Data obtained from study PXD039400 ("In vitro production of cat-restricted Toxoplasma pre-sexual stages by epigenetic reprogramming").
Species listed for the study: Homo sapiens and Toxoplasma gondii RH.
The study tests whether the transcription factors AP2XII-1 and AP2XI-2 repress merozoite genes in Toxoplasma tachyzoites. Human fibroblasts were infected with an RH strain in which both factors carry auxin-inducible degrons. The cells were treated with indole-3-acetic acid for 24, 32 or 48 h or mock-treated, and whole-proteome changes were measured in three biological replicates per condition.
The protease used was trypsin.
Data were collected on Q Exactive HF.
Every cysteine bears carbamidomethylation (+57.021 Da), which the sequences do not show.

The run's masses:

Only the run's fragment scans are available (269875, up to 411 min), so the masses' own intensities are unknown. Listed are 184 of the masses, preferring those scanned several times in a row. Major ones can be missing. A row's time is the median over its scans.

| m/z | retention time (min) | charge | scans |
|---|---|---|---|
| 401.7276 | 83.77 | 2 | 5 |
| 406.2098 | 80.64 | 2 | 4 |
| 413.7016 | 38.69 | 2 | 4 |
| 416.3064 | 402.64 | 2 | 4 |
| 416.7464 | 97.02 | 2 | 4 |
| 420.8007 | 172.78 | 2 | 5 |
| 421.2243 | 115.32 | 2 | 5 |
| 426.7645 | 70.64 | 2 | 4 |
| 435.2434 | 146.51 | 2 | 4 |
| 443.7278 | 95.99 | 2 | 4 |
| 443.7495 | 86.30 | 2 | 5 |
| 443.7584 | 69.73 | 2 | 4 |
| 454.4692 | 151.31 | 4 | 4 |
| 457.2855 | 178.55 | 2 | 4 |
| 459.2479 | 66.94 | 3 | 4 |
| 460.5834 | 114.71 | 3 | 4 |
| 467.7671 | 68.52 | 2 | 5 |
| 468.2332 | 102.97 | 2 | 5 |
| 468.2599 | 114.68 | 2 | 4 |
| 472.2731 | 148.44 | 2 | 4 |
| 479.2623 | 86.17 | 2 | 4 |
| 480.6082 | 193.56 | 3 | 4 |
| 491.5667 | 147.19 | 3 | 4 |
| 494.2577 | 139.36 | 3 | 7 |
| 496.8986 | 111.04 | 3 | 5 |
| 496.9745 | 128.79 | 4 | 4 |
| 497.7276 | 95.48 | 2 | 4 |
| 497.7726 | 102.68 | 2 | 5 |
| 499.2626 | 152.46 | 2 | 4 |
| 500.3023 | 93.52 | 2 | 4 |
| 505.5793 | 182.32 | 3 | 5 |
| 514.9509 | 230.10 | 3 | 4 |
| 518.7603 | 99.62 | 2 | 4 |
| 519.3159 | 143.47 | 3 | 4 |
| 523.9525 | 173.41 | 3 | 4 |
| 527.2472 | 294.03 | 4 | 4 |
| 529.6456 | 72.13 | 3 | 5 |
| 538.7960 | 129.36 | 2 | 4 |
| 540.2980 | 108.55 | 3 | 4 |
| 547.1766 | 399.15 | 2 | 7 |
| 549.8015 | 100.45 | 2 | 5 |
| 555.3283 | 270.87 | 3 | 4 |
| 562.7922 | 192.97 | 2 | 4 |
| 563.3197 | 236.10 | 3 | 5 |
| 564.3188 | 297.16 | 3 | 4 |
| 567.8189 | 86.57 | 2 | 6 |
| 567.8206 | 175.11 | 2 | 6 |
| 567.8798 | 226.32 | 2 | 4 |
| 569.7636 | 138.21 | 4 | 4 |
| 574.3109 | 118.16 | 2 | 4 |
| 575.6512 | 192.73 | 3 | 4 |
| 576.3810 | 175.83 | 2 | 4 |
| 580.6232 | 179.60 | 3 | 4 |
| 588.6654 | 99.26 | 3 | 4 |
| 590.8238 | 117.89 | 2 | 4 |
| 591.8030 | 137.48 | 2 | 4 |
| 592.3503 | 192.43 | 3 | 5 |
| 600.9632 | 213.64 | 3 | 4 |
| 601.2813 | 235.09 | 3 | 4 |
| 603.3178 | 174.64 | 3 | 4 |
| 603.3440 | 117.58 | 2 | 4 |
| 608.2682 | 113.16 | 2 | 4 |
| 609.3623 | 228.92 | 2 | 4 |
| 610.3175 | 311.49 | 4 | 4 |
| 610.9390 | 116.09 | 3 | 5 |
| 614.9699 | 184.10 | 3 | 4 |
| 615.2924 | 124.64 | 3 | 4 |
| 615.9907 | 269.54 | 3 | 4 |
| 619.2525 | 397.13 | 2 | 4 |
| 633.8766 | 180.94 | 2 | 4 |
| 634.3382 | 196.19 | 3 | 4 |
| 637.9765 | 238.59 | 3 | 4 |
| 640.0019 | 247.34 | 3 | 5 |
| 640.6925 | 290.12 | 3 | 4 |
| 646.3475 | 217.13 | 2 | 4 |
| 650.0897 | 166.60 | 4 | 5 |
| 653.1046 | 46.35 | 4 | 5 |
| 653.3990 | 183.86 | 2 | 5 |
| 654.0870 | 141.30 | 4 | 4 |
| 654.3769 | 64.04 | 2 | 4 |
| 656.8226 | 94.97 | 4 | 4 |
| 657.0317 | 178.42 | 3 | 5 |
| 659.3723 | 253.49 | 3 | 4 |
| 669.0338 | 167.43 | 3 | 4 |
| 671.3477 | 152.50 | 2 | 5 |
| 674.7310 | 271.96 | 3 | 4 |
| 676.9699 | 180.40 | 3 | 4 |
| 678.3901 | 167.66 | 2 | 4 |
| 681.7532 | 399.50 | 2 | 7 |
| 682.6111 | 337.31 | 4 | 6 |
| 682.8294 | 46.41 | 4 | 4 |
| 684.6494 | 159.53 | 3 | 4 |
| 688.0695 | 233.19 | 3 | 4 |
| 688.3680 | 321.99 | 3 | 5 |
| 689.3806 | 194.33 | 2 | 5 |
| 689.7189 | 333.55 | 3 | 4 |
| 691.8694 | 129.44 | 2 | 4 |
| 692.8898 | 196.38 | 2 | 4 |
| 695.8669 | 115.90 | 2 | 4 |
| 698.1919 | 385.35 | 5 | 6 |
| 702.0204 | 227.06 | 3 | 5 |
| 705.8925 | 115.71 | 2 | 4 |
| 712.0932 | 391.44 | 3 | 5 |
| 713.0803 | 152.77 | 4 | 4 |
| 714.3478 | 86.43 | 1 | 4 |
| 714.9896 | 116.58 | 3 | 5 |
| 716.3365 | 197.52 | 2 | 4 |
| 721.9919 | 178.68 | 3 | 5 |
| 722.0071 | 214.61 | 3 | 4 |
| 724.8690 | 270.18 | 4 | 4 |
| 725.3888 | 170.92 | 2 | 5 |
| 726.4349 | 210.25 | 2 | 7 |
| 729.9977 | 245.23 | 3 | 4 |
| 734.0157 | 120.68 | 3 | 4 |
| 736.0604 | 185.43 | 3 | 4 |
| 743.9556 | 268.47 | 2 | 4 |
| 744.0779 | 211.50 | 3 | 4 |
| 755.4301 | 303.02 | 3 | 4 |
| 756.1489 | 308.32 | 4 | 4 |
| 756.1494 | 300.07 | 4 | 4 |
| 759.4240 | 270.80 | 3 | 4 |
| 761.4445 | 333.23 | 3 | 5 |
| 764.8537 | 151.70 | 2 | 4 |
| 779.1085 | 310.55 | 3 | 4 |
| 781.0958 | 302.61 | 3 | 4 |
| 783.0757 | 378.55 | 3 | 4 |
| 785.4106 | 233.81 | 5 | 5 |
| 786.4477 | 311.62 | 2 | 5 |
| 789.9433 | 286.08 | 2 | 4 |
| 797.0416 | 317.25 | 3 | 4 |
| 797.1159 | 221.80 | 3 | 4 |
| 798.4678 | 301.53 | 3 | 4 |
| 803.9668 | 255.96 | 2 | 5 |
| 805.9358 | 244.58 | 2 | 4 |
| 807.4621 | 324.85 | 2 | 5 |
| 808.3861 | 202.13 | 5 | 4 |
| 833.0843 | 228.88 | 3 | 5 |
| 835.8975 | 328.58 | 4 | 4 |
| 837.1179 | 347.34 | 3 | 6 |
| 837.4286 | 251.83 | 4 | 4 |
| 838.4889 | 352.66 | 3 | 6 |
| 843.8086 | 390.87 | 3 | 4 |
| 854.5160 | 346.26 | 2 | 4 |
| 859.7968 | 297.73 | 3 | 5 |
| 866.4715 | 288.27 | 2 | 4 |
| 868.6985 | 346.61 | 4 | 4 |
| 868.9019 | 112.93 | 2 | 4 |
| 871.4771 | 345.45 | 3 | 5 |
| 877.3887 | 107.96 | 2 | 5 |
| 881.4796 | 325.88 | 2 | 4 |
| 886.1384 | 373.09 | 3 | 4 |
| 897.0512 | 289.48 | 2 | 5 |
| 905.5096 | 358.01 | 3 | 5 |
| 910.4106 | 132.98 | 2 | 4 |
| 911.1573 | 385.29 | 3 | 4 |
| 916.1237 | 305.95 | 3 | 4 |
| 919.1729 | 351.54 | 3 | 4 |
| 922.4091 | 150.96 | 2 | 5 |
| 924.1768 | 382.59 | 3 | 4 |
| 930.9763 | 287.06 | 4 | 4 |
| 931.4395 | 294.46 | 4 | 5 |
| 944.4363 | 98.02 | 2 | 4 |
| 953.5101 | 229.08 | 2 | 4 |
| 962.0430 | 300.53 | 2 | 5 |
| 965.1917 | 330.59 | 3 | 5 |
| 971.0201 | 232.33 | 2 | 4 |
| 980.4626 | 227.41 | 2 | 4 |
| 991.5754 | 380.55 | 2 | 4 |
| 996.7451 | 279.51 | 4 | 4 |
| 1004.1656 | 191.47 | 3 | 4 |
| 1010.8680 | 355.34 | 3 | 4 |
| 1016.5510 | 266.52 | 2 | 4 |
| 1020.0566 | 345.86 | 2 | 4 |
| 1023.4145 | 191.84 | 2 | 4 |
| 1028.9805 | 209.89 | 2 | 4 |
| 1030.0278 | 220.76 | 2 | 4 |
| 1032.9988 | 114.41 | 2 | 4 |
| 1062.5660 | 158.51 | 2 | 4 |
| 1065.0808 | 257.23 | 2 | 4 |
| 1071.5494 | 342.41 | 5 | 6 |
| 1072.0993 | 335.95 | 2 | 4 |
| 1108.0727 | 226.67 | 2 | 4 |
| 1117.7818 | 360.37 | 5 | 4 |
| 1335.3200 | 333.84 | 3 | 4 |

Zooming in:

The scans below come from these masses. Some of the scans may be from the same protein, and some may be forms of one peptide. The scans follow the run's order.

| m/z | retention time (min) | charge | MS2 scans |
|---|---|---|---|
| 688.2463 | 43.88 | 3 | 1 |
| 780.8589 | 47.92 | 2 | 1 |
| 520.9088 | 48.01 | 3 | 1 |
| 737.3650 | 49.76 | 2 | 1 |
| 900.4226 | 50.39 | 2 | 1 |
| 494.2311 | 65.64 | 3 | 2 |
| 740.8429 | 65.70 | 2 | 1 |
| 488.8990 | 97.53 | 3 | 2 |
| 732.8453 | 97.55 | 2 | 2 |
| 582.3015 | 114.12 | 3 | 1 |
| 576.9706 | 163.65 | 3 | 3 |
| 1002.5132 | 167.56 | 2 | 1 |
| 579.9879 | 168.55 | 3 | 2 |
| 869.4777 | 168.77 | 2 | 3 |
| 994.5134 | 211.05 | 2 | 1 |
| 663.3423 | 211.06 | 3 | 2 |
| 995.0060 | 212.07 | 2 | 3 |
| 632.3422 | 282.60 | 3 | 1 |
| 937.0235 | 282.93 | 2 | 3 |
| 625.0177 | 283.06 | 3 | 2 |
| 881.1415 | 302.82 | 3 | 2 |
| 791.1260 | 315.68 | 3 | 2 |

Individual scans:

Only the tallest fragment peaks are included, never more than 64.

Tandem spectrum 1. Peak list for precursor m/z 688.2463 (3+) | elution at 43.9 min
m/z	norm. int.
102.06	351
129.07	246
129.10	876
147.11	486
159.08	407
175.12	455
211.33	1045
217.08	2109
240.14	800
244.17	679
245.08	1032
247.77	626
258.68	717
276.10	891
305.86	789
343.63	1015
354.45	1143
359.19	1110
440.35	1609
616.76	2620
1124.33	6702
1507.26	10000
Candidate: unidentified

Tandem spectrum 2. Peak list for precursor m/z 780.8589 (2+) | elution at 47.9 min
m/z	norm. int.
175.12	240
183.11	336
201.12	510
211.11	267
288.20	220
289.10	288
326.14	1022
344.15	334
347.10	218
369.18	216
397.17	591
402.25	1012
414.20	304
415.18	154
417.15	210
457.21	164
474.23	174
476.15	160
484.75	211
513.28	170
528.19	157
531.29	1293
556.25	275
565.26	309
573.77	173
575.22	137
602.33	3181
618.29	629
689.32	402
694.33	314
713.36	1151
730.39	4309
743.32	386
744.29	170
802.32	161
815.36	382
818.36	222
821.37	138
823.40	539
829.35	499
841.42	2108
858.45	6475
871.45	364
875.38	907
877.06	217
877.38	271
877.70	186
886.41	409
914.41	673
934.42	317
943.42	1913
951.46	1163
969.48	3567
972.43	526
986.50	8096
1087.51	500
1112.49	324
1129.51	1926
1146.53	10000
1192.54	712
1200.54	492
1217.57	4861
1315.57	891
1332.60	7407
Candidate: EVDACQQQAENLR
Certainty: 0.99
Protein: Putative transmembrane protein (BN1205_097110, B6K8Z6, Toxoplasma gondii)
What each peak is:
ion	m/z
y1	175.12
a2	201.12
b2-18	211.11
y2	288.20
int CQ	289.10
b3-18	326.14
b3	344.15
int DAC	347.10
b4-18	397.17
y3	402.25
b4	415.18
int CQQ	417.15
int QQAE	457.21
y8-18^2+	484.75
y4-18	513.28
y4	531.29
y9-17^2+	565.26
y9^2+	573.77
b5	575.22
y5	602.33
y6-17	713.36
y6	730.39
y7-17	841.42
y7	858.45
y8-17	969.48
y8	986.50
y9-17	1129.51
y9	1146.53
y10-17	1200.54
y10	1217.57
y11-17	1315.57
y11	1332.60

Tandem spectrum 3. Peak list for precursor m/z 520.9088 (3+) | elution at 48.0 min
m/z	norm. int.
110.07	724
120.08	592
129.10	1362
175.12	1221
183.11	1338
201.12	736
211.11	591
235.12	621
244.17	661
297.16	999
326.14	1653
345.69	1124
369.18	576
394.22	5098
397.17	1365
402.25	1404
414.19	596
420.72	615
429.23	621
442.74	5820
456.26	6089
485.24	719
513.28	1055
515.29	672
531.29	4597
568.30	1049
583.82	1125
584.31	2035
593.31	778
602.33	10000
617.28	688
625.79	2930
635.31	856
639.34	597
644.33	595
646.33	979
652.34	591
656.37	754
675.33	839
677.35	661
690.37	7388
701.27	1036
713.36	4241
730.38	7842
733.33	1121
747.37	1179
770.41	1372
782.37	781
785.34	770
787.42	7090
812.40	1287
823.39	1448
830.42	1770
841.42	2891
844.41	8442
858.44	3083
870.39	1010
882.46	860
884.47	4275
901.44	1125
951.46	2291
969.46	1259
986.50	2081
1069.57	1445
Same neutral mass as scan 2, at another charge and at about the same time. Recurring here: that scan's y1, y3, y4, y5, y6, y7 and y8.
Candidate: EVDACQQQAENLR
Certainty: 0.99
Protein: Putative transmembrane protein (BN1205_097110, B6K8Z6, Toxoplasma gondii)
What each peak is:
ion	m/z
y1	175.12
a2	201.12
b2-18	211.11
b3-18	326.14
b4-18	397.17
y3	402.25
y7-18^2+	420.72
y8-17^2+	485.24
y4-18	513.28
y4	531.29
y5-18	584.31
y5	602.33
y6-17	713.36
y6	730.38
y7-17	841.42
y7	858.44
y8	986.50

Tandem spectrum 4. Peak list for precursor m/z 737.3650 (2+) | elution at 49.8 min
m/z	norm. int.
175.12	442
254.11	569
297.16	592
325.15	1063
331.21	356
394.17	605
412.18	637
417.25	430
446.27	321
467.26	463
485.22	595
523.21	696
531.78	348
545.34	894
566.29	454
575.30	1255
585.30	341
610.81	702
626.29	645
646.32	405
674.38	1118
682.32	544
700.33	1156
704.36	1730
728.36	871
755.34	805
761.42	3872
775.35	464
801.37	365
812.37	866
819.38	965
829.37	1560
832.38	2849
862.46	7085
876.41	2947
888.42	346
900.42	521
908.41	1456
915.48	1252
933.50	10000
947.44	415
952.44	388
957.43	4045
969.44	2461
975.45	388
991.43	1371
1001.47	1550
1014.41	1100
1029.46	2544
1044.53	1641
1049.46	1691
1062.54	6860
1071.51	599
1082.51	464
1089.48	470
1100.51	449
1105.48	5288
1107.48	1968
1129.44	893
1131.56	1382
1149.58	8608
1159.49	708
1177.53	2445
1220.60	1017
Candidate: (-17.03)-QAAASEATSEKLER
Certainty: 0.99
Protein: Putative transmembrane protein (BN1205_097110, B6K8Z6, Toxoplasma gondii)
What each peak is:
ion	m/z
y1	175.12
b3	254.11
a4	297.16
b4	325.15
b5-18	394.17
b5	412.18
y3	417.25
y8^2+	467.26
b6-18	523.21
y9^2+	531.78
y4	545.34
y10-18^2+	566.29
y11^2+	610.81
y5	674.38
parent-18^2+	728.36
y6	761.42
y7	862.46
y8	933.50
y9-18	1044.53
y9	1062.54
y10-18	1131.56
y10	1149.58
y11	1220.60

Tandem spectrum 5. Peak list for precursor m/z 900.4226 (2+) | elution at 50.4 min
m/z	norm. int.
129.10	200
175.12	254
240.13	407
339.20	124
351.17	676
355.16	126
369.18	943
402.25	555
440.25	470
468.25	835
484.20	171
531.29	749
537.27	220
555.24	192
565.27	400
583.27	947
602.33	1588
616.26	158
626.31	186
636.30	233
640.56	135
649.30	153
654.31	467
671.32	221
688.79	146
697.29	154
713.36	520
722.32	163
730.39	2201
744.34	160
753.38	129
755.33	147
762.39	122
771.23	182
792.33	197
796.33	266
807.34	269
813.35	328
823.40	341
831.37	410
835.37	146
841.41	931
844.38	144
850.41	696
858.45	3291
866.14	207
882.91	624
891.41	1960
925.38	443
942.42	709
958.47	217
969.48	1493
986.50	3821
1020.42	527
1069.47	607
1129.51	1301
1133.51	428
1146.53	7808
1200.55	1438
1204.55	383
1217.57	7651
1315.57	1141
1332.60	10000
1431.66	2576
Compared with scan 3, the neutral mass is about 239.13 Da heavier. Recurring here: that scan's y1, y3, y4, y5, y6, y7 and y8.
Candidate: (-17.03)-QKEVDACQQQAENLR
Certainty: 0.99
Protein: Putative transmembrane protein (BN1205_097110, B6K8Z6, Toxoplasma gondii)
What each peak is:
ion	m/z
y1	175.12
b2	240.13
b3-18	351.17
b3	369.18
y3	402.25
a4	440.25
b4	468.25
y4	531.29
b5-18	565.27
b5	583.27
y5	602.33
a6	626.31
b6-18	636.30
b6	654.31
y6-17	713.36
y6	730.39
b7-18	796.33
y7-17	841.41
y7	858.45
parent-18^2+	891.41
b8-17	925.38
y8-17	969.48
y8	986.50
y9-17	1129.51
y9	1146.53
y10-17	1200.55
y10	1217.57
y11-17	1315.57
y11	1332.60
y12	1431.66

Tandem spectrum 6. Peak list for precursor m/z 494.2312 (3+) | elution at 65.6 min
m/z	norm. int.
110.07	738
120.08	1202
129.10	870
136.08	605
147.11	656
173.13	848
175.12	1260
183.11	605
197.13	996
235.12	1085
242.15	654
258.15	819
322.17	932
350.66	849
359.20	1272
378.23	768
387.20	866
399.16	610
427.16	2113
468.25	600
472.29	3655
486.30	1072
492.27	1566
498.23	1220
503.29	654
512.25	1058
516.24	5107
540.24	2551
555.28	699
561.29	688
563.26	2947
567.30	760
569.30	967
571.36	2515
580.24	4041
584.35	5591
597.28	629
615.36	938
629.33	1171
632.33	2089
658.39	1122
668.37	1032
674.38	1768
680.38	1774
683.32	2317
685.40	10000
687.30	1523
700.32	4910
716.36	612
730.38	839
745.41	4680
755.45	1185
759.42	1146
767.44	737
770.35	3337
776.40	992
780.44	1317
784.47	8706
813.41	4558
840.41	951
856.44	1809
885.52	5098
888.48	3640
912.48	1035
Candidate: SSDHIFTIEEM(+15.99)R
Certainty: 0.90
Protein: Putative transmembrane protein (BN1205_097110, B6K8Z6, Toxoplasma gondii)
What each peak is:
ion	m/z
imm H	110.07
imm F	120.08
y1	175.12
y3-64	387.20
a4	399.16
b4	427.16
y4-64	516.24
b5	540.24
y4	580.24
y5-64	629.33
b6	687.30
y6-64	730.38
b7-18	770.35
Likely interfering peptide: VTVNVLSPR (2+, m/z 492.80): y3 359.20, y4 472.29, y5 571.36, y6 685.40, y7 784.47, y8 885.52

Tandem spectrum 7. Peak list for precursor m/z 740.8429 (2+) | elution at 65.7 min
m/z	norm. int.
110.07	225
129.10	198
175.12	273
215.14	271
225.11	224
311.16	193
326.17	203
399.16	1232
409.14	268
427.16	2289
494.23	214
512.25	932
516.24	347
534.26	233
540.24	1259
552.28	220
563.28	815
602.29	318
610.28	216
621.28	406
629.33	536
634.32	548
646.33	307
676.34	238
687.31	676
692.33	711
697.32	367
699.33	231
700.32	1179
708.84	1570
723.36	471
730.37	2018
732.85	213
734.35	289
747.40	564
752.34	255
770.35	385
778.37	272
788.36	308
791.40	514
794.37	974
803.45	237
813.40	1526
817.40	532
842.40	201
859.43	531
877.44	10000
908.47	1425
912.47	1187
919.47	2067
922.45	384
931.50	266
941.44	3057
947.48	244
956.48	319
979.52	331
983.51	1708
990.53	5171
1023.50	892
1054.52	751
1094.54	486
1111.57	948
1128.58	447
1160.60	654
The same neutral mass as scan 6, in a different charge state and at about the same time. Shared peaks include scan 6's b4, b5, b6 and y1.
Candidate: SSDHIFTIEEM(+15.99)R
Certainty: 0.99
Protein: Putative transmembrane protein (BN1205_097110, B6K8Z6, Toxoplasma gondii)
What each peak is:
ion	m/z
imm H	110.07
y1	175.12
a4	399.16
b4-18	409.14
b4	427.16
a5	512.25
y4-64	516.24
b5	540.24
y5-64	629.33
b6	687.31
y11^2+	697.32
parent-64^2+	708.84
y6-64	730.37
b7-18	770.35
b7	788.36
y6	794.37
y7-64	877.44
y7	941.44
y8-64	990.53
y8	1054.52

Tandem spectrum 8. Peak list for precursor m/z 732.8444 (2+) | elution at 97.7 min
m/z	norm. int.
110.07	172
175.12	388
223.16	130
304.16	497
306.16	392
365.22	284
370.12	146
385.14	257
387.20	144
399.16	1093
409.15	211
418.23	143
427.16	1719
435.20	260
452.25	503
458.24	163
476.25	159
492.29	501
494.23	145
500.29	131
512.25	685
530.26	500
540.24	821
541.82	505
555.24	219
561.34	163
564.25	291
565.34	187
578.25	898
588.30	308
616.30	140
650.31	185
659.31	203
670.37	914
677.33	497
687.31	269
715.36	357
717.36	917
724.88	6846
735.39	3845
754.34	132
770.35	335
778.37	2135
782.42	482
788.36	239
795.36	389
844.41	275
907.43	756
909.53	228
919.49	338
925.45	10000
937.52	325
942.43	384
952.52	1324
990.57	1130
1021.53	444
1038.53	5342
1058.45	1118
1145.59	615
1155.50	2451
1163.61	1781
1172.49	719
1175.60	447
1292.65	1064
Relative to scan 7, this peptide measures about 16.00 Da lighter. The peaks in common include that scan's b4, b5, b6, b7 and y1. Moved by the same mass: that scan's y6 to 778.37, y7 to 925.45, y8 to 1038.53.
Candidate: SSDHIFTIEEMR
Certainty: 0.99
Protein: Putative transmembrane protein (BN1205_097110, B6K8Z6, Toxoplasma gondii)
What each peak is:
ion	m/z
imm H	110.07
y1	175.12
y2	306.16
a4	399.16
b4-18	409.15
b4	427.16
y3	435.20
a5	512.25
b5	540.24
y4	564.25
y9^2+	588.30
y5	677.33
b6	687.31
b7-18	770.35
y6	778.37
b7	788.36
y7-18	907.43
y7	925.45
y8	1038.53
y9	1175.60

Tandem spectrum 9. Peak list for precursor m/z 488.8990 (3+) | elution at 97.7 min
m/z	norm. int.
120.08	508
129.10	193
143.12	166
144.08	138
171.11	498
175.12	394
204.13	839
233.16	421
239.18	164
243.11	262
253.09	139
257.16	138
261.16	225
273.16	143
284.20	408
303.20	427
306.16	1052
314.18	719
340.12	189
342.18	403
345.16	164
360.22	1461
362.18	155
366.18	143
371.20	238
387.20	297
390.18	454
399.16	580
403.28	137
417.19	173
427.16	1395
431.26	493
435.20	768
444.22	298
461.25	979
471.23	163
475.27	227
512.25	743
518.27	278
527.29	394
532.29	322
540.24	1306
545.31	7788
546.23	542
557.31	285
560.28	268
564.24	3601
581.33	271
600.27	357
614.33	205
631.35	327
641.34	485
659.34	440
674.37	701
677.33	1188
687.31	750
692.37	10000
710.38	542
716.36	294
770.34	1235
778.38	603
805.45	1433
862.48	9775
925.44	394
The same neutral mass as scan 8, in a different charge state and at about the same time. The peaks in common include scan 8's b6, y1, y2, y3, y4, y5, y6 and y7.
Candidate: SSDHIFTIEEMR
Certainty: 0.99
Protein: Putative transmembrane protein (BN1205_097110, B6K8Z6, Toxoplasma gondii)
What each peak is:
ion	m/z
imm F	120.08
y1	175.12
y2	306.16
int SDH	340.12
int DHI	366.18
a4	399.16
y3-18	417.19
b4	427.16
y3	435.20
a5	512.25
b5	540.24
y4-18	546.23
y4	564.24
y5	677.33
b6	687.31
b7-18	770.34
y6	778.38
y7	925.44

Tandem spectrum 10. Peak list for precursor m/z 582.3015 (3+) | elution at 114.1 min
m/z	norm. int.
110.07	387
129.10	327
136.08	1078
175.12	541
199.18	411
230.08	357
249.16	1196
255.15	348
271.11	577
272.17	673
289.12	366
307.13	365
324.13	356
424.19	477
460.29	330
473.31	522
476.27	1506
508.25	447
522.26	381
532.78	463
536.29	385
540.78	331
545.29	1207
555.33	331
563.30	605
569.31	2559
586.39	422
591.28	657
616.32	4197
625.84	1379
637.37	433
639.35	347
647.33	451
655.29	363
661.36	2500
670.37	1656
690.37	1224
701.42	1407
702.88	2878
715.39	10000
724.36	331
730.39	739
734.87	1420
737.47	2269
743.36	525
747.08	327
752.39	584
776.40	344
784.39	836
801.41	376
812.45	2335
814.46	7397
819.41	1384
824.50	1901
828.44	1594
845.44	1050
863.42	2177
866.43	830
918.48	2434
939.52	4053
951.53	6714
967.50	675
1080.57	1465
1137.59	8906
Candidate: LYM(+15.99)AIGEHVVACIPR
Certainty: 0.99
Protein: Putative transmembrane protein (BN1205_097110, B6K8Z6, Toxoplasma gondii)
What each peak is:
ion	m/z
imm H	110.07
imm Y	136.08
y1	175.12
a2	249.16
y2-17	255.15
y2	272.17
int GEH	324.13
b3	424.19
y8^2+	476.27
y9^2+	540.78
y4	545.29
y5	616.32
y11^2+	625.84
b6-18	647.33
y12^2+	661.36
y13-64^2+	702.88
y6	715.39
y13^2+	734.87
y7	814.46
y8	951.53
y9	1080.57
y10	1137.59

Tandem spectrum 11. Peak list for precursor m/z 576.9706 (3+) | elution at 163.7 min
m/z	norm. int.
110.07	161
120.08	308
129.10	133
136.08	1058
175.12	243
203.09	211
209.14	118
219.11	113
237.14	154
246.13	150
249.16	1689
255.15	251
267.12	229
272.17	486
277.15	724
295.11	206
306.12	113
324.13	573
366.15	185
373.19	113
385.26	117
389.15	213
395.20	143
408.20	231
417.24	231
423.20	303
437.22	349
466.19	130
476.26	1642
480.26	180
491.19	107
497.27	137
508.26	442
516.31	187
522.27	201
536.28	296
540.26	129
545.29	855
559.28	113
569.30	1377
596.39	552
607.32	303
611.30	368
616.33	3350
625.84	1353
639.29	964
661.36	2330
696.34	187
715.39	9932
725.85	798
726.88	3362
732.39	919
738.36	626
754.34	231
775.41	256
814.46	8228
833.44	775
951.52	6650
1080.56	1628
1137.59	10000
Compared with scan 10, the neutral mass is about 15.99 Da lighter. Shared peaks include that scan's y6, y7, y8, y8^2+, y9, y10, y11^2+ and y12^2+. Moved by the same mass, divided by the ion's charge: that scan's b3 to 408.20, y13^2+ to 726.88.
Candidate: LYMAIGEHVVACIPR
Certainty: 0.99
Protein: Putative transmembrane protein (BN1205_097110, B6K8Z6, Toxoplasma gondii)
What each peak is:
ion	m/z
imm H	110.07
imm Y	136.08
y1	175.12
int MA	203.09
int HV-28	209.14
int HV	237.14
a2	249.16
y2-17	255.15
int YM-28	267.12
y2	272.17
b2	277.15
int YM	295.11
int GEH-18	306.12
int GEH	324.13
int YMA	366.15
y3	385.26
b3	408.20
int GEHV	423.20
int IGEH	437.22
y8^2+	476.26
y4	545.29
y10^2+	569.30
y5	616.33
y11^2+	625.84
y12^2+	661.36
y6	715.39
y13^2+	726.88
y7	814.46
y8	951.52
y9	1080.56
y10	1137.59

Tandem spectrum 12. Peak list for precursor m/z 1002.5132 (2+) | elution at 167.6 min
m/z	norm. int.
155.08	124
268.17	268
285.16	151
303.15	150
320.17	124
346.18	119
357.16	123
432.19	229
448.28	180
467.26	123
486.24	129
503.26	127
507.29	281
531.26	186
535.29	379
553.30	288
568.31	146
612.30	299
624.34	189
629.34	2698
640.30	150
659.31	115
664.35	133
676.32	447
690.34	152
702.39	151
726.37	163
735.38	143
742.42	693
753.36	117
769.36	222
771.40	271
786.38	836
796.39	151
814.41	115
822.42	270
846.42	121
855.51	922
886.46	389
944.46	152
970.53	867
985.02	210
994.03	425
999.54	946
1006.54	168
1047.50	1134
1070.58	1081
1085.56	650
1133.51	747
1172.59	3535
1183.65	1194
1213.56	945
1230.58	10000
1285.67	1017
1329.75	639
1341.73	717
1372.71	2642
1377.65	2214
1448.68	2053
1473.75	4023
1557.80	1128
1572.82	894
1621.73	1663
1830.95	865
Candidate: GVQM(+15.99)VTSLSDDLLPSVNGR
Certainty: 0.99
Protein: Putative transmembrane protein (BN1205_097110, B6K8Z6, Toxoplasma gondii)
What each peak is:
ion	m/z
b3	285.16
y3	346.18
b4	432.19
b5-64	467.26
b5	531.26
b6-64	568.31
y6-17	612.30
y6	629.34
y7	742.42
b8-18	814.41
y8	855.51
y9	970.53
y10	1085.56
y11	1172.59
y12	1285.67
y13	1372.71
y14	1473.75
y15	1572.82
Likely interfering peptide: YRPMQPILALSASESTIK (2+, m/z 1003.05): b2 320.17, y4 448.28, y6 664.35, b5 676.32, y8 822.42, b7 886.46, b8 999.54, y10 1006.54, b9 1070.58, b12 1341.73

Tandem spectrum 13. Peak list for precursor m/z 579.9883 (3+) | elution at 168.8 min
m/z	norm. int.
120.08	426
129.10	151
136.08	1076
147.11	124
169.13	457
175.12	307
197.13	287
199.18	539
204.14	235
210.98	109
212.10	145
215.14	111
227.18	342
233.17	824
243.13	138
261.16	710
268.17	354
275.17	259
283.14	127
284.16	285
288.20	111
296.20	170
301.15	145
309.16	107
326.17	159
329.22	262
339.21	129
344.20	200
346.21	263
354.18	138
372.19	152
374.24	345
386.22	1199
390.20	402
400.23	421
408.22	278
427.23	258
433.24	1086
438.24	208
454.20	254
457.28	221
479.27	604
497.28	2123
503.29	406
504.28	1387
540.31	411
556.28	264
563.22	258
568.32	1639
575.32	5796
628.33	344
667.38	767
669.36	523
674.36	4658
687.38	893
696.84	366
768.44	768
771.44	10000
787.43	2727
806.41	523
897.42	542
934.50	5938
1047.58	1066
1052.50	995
Candidate: LFLETTVYPVAASAAGK
Certainty: 0.99
Protein: Putative transmembrane protein (BN1205_097110, B6K8Z6, Toxoplasma gondii)
What each peak is:
ion	m/z
imm F	120.08
y1-18	129.10
imm Y	136.08
y1	147.11
int PV-28	169.13
int PV	197.13
y2	204.14
int LE-28	215.14
a2	233.17
int LE	243.13
b2	261.16
int PVA	268.17
y3	275.17
int AASA	301.15
int PVAA	339.21
y4	346.21
b3	374.24
y9^2+	386.22
int FLE	390.20
y5	433.24
b4	503.29
y6	504.28
y7	575.32
b6-18	687.38
y9	771.44
y10	934.50

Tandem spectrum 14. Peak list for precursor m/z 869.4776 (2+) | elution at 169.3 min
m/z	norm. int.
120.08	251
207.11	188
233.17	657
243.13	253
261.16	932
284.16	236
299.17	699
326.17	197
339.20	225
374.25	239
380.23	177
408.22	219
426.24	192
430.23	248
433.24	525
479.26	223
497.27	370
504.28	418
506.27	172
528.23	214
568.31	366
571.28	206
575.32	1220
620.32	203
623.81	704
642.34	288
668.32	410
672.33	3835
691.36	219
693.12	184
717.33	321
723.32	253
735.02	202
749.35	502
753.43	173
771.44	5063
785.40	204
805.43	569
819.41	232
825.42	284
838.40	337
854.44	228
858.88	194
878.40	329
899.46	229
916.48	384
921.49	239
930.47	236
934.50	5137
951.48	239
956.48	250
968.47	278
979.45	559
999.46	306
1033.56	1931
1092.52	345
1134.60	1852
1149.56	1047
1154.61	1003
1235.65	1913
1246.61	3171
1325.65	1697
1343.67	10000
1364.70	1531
Same neutral mass as scan 13, at another charge and at about the same time. The peaks in common include that scan's b2, b3, y5, y6, y7, y9 and y10.
Candidate: LFLETTVYPVAASAAGK
Certainty: 0.99
Protein: Putative transmembrane protein (BN1205_097110, B6K8Z6, Toxoplasma gondii)
What each peak is:
ion	m/z
imm F	120.08
a2	233.17
int LE	243.13
b2	261.16
int PVAA	339.20
b3	374.25
int PVAAS	426.24
y5	433.24
int PVAASA	497.27
y6	504.28
y7	575.32
y9-18	753.43
y9	771.44
y10-18	916.48
y10	934.50
y11	1033.56
y12	1134.60
y13	1235.65
y14	1364.70

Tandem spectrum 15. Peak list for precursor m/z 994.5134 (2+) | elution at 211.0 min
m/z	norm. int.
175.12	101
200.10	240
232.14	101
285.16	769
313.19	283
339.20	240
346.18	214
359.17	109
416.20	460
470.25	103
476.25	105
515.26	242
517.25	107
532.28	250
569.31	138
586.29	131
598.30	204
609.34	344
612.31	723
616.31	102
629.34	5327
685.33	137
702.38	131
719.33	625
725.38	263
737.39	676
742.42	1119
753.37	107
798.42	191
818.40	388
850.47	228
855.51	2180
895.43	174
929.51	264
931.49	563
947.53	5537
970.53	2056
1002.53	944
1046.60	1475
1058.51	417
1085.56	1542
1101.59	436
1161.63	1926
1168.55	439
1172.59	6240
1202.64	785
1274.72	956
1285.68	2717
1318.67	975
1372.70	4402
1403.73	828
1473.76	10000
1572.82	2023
Against scan 12, the neutral mass is about 16.00 Da lighter. The peaks in common include that scan's y8, y9, y10, y11, y12, y13, y14 and y15. Shifted by that mass: scan 12's b4 to 416.20, b5 to 515.26.
Candidate: GVQMVTSLSDDLLPSVNGR
Certainty: 0.99
Protein: Putative transmembrane protein (BN1205_097110, B6K8Z6, Toxoplasma gondii)
What each peak is:
ion	m/z
y1	175.12
y2	232.14
b3	285.16
y3	346.18
int VQM	359.17
b4	416.20
b5	515.26
y5	532.28
b6-18	598.30
y6-17	612.31
b6	616.31
y6	629.34
b7-18	685.33
y7	742.42
b8-18	798.42
y8	855.51
y9	970.53
y10	1085.56
y11	1172.59
y12	1285.68
y13	1372.70
y14	1473.76
y15	1572.82

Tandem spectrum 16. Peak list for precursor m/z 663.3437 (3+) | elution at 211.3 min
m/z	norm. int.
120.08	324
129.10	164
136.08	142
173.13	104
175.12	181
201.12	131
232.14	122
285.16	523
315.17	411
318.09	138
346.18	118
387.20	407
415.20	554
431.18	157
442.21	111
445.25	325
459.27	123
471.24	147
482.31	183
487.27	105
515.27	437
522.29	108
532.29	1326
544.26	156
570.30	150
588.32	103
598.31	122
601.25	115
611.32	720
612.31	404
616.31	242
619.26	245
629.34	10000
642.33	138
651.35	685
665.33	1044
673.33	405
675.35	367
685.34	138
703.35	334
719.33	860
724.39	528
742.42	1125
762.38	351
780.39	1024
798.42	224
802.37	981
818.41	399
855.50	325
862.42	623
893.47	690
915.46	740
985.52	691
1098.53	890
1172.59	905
The same neutral mass as scan 15, at another charge and at about the same time. The peaks in common include scan 15's y1, y2, y3, y5, y6, y7, y8 and y11.
Candidate: GVQMVTSLSDDLLPSVNGR
Certainty: 0.99
Protein: Putative transmembrane protein (BN1205_097110, B6K8Z6, Toxoplasma gondii)
What each peak is:
ion	m/z
a2	129.10
int VT-28	173.13
y1	175.12
int VT	201.12
y2	232.14
b3	285.16
y6^2+	315.17
int SDD	318.09
y3	346.18
int LSDD	431.18
y4	445.25
a5	487.27
b5	515.27
y5	532.29
a6	588.32
b6-18	598.31
y6-18	611.32
y6-17	612.31
b6	616.31
y6	629.34
b7-18	685.34
b7	703.35
y7	742.42
b8-18	798.42
y8	855.50
y11	1172.59

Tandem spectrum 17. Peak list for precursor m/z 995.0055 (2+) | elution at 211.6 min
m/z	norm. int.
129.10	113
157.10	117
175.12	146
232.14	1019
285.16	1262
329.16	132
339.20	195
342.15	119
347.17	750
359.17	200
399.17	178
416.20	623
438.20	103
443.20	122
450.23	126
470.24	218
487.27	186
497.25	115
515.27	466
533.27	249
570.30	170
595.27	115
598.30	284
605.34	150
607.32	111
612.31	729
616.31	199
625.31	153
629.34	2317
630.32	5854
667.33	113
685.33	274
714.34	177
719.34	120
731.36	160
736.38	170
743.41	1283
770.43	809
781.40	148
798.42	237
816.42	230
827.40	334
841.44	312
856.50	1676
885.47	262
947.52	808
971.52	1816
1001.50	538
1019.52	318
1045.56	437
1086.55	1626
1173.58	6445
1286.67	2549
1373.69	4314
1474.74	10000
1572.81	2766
Relative to scan 15, the neutral mass is about 0.98 Da heavier. The peaks in common include that scan's b3, b4, b5, b6, y1 and y2. Shifted by that mass: that scan's y3 to 347.17, y5 to 533.27, y6 to 630.32, y7 to 743.41, y8 to 856.50.
Candidate: GVQMVTSLSDDLLPSVN(+0.98)GR
Certainty: 0.99
Protein: Putative transmembrane protein (BN1205_097110, B6K8Z6, Toxoplasma gondii)
What each peak is:
ion	m/z
a2	129.10
b2	157.10
y1	175.12
y2	232.14
b3	285.16
y3-18	329.16
y3	347.17
b4-17	399.17
b4	416.20
a5	487.27
b5-18	497.25
b5	515.27
y5	533.27
b6-18	598.30
y6-18	612.31
b6	616.31
y6	630.32
y7	743.41
b8-18	798.42
y8	856.50
y9	971.52
y10	1086.55
y11	1173.58
y12	1286.67
y13	1373.69
y14	1474.74

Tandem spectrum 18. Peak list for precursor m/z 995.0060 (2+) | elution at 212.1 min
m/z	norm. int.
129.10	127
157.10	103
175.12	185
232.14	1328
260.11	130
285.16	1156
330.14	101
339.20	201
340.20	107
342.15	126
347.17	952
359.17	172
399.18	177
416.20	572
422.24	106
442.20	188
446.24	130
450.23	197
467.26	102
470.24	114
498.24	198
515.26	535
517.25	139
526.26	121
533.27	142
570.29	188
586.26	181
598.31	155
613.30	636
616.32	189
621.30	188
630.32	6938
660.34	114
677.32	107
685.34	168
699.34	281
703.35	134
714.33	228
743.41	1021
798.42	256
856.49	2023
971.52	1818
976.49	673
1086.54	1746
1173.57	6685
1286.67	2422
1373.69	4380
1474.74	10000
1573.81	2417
The same precursor as scan 17. Recurring here: scan 17's y7, y8, y9, y10, y11, y12, y13 and y14.
Candidate: GVQMVTSLSDDLLPSVN(+0.98)GR
Certainty: 0.99
Protein: Putative transmembrane protein (BN1205_097110, B6K8Z6, Toxoplasma gondii)
What each peak is:
ion	m/z
a2	129.10
b2	157.10
y1	175.12
y2	232.14
int QM	260.11
b3	285.16
y3-17	330.14
y3	347.17
b4	416.20
y4	446.24
b5-17	498.24
b5	515.26
y5	533.27
b6-18	598.31
y6-17	613.30
b6	616.32
y6	630.32
b7	703.35
y7	743.41
b8-18	798.42
y8	856.49
y9	971.52
y10	1086.54
y11	1173.57
y12	1286.67
y13	1373.69
y14	1474.74
y15	1573.81

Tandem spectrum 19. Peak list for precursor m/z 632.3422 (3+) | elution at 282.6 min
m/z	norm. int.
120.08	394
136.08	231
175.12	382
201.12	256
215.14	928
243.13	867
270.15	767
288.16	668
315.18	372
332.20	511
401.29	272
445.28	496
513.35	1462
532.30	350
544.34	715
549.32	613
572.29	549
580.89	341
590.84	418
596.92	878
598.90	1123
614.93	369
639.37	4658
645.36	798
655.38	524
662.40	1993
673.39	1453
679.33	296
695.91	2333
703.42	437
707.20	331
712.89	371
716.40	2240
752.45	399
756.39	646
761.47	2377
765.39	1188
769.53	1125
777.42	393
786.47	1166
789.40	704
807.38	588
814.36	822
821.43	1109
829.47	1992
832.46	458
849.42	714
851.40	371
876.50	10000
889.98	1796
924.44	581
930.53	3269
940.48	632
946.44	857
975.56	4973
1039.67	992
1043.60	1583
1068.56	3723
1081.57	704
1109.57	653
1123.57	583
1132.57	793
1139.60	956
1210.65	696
Candidate: not identified

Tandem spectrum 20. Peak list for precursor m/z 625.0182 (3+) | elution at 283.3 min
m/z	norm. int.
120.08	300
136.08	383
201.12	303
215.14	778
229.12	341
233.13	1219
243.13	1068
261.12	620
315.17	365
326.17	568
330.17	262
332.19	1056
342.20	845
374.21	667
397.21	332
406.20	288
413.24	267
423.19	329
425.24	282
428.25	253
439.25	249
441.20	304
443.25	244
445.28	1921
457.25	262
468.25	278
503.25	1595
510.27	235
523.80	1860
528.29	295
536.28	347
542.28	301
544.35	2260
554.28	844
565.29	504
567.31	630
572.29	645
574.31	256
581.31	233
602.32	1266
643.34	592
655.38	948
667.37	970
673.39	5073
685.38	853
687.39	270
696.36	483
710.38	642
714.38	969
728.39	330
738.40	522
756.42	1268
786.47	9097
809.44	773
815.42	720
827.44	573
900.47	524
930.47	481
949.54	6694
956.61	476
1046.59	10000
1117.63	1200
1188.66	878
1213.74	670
Candidate: LEVETLAAPYLEVLNAK
Certainty: 0.98
Protein: Putative transmembrane protein (BN1205_097110, B6K8Z6, Toxoplasma gondii)
What each peak is:
ion	m/z
imm Y	136.08
y2-17	201.12
a2	215.14
int EV	229.12
int PY-28	233.13
b2	243.13
int PY	261.12
y3-17	315.17
int VET	330.17
y3	332.19
b3	342.20
int PYL	374.21
int YLE	406.20
y4-17	428.25
int VETL	443.25
y4	445.28
int PYLE	503.25
y9^2+	523.80
y5	544.35
b5-18	554.28
b5	572.29
int PYLEV	602.32
y6-18	655.38
b6-18	667.37
y6	673.39
b6	685.38
b7-18	738.40
b7	756.42
y7	786.47
b8-18	809.44
y8	949.54
y9	1046.59
y10	1117.63
y11	1188.66

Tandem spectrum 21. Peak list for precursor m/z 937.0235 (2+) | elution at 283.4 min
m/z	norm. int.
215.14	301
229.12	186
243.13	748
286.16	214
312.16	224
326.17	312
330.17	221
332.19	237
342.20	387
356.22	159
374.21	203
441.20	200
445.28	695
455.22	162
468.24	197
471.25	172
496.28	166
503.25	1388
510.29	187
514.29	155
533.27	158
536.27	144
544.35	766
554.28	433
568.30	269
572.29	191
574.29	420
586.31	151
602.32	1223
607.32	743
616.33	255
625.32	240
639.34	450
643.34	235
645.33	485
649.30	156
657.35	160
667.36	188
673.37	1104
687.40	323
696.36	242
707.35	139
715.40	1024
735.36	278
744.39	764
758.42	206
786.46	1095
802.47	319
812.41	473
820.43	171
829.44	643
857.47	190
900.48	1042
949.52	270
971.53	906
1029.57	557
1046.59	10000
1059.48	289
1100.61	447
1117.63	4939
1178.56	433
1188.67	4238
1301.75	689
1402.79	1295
The same neutral mass as scan 20, at another charge and at about the same time. Recurring here: that scan's b5, y3, y4, y5, y7, y9, y10 and y11.
Candidate: LEVETLAAPYLEVLNAK
Certainty: 0.99
Protein: Putative transmembrane protein (BN1205_097110, B6K8Z6, Toxoplasma gondii)
What each peak is:
ion	m/z
a2	215.14
int EV	229.12
b2	243.13
int VET-18	312.16
int VET	330.17
y3	332.19
b3	342.20
int PYL	374.21
y4	445.28
b4	471.25
int PYLE	503.25
y5	544.35
b5-18	554.28
b5	572.29
int PYLEV	602.32
b6-18	667.36
int PYLEVL	715.40
y7	786.46
y9-17	1029.57
y9	1046.59
y10-17	1100.61
y10	1117.63
y11	1188.67
y12	1301.75
y13	1402.79

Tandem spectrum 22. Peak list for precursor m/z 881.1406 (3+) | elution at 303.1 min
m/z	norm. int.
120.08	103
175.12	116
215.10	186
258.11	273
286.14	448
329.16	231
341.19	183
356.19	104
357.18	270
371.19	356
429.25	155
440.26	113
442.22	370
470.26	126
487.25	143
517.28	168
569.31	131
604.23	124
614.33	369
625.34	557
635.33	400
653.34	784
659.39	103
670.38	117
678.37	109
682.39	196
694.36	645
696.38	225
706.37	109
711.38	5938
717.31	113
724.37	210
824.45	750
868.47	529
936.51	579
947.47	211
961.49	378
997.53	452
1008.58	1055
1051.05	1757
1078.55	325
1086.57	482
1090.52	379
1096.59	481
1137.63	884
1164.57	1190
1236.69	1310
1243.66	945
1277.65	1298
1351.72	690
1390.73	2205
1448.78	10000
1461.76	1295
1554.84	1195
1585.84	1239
Candidate: VDAALAPLFASHPDVEALIPPGLGDR
Certainty: 0.99
Protein: Putative transmembrane protein (BN1205_097110, B6K8Z6, Toxoplasma gondii)
What each peak is:
ion	m/z
imm F	120.08
y1	175.12
b2	215.10
int DAA	258.11
b3	286.14
y3-18	329.16
y7^2+	356.19
b4	357.18
int DAAL	371.19
int APLF	429.25
b5	470.26
y5	517.28
y11^2+	569.31
y6	614.33
int PLFASH	653.34
y7-17	694.36
y7	711.38
y8	824.45
y10	1008.58
y20^2+	1051.05
y21^2+	1086.57
y11	1137.63
y12	1236.69
y13	1351.72
y14	1448.78
y15	1585.84
Likely interfering peptide: ATSNLTQENMPTLFVESVLEVHGK (3+, m/z 882.11): y3 341.19, y4 440.26, b5 487.25, y6 682.39, y9 997.53

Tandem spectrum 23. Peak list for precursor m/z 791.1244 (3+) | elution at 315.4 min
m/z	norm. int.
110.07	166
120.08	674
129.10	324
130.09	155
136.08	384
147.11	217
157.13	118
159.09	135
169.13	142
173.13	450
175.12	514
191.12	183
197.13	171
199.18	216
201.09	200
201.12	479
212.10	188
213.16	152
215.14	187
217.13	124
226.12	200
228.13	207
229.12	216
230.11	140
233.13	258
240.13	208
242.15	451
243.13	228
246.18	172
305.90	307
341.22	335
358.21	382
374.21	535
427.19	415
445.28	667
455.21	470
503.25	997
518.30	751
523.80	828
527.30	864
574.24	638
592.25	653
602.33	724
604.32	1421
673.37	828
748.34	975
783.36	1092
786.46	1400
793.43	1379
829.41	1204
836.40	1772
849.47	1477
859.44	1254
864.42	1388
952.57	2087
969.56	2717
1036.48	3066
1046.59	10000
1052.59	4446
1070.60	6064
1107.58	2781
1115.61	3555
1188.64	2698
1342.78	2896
Against scan 20, the neutral mass is about 498.32 Da heavier. The peaks in common include scan 20's y4, y6, y7, y9, y9^2+ and y11. Shifted by that mass: that scan's b5 to 1070.60 (b10 here).
Candidate: LGTVKLEVETLAAPYLEVLNAK
Certainty: 0.90
Protein: Putative transmembrane protein (BN1205_097110, B6K8Z6, Toxoplasma gondii)
What each peak is:
ion	m/z
y1-18	129.10
y1-17	130.09
imm Y	136.08
y1	147.11
int TL-18	197.13
y2-17	201.12
int TL	215.14
int LN	228.13
int EV	229.12
int AAP	240.13
int LE	243.13
int PYL	374.21
y4	445.28
int PYLE	503.25
y9^2+	523.80
b10-17^2+	527.30
y6	673.37
y7	786.46
b15^2+	793.43
b9	969.56
y9	1046.59
b10-18	1052.59
b10	1070.60
y11	1188.64

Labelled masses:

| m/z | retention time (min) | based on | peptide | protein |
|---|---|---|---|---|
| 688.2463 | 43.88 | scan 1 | unknown | - |
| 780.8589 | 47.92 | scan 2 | EVDACQQQAENLR | Putative transmembrane protein (B6K8Z6) |
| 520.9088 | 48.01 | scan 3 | EVDACQQQAENLR | Putative transmembrane protein (B6K8Z6) |
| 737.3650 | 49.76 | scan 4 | (-17.03)-QAAASEATSEKLER | Putative transmembrane protein (B6K8Z6) |
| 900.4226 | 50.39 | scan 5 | (-17.03)-QKEVDACQQQAENLR | Putative transmembrane protein (B6K8Z6) |
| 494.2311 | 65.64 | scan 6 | SSDHIFTIEEM(+15.99)R | Putative transmembrane protein (B6K8Z6) |
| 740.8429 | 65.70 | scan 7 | SSDHIFTIEEM(+15.99)R | Putative transmembrane protein (B6K8Z6) |
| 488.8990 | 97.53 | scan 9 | SSDHIFTIEEMR | Putative transmembrane protein (B6K8Z6) |
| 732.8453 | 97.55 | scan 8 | SSDHIFTIEEMR | Putative transmembrane protein (B6K8Z6) |
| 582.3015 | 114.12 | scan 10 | LYM(+15.99)AIGEHVVACIPR | Putative transmembrane protein (B6K8Z6) |
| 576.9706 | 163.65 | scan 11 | LYMAIGEHVVACIPR | Putative transmembrane protein (B6K8Z6) |
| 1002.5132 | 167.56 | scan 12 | GVQM(+15.99)VTSLSDDLLPSVNGR | Putative transmembrane protein (B6K8Z6) |
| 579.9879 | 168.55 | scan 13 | LFLETTVYPVAASAAGK | Putative transmembrane protein (B6K8Z6) |
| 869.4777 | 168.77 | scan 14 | LFLETTVYPVAASAAGK | Putative transmembrane protein (B6K8Z6) |
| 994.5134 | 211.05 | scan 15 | GVQMVTSLSDDLLPSVNGR | Putative transmembrane protein (B6K8Z6) |
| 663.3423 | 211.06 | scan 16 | GVQMVTSLSDDLLPSVNGR | Putative transmembrane protein (B6K8Z6) |
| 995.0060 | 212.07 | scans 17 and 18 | GVQMVTSLSDDLLPSVN(+0.98)GR | Putative transmembrane protein (B6K8Z6) |
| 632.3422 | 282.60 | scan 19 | unknown | - |
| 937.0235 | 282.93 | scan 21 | LEVETLAAPYLEVLNAK | Putative transmembrane protein (B6K8Z6) |
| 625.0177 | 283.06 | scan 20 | LEVETLAAPYLEVLNAK | Putative transmembrane protein (B6K8Z6) |
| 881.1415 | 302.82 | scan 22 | VDAALAPLFASHPDVEALIPPGLGDR | Putative transmembrane protein (B6K8Z6) |
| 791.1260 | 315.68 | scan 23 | LGTVKLEVETLAAPYLEVLNAK | Putative transmembrane protein (B6K8Z6) |

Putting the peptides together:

- Scans 2, 3, 4, 5, 6, 7, 8, 9, 10, 11, 12, 13, 14, 15, 16, 17, 18, 20, 21, 22 and 23: 10 peptides of Putative transmembrane protein (BN1205_097110, B6K8Z6, Toxoplasma gondii). These scans cover residues 126-140, 164-177, 234-245, 254-268, 274-295 and 309-370 of its 455 residues.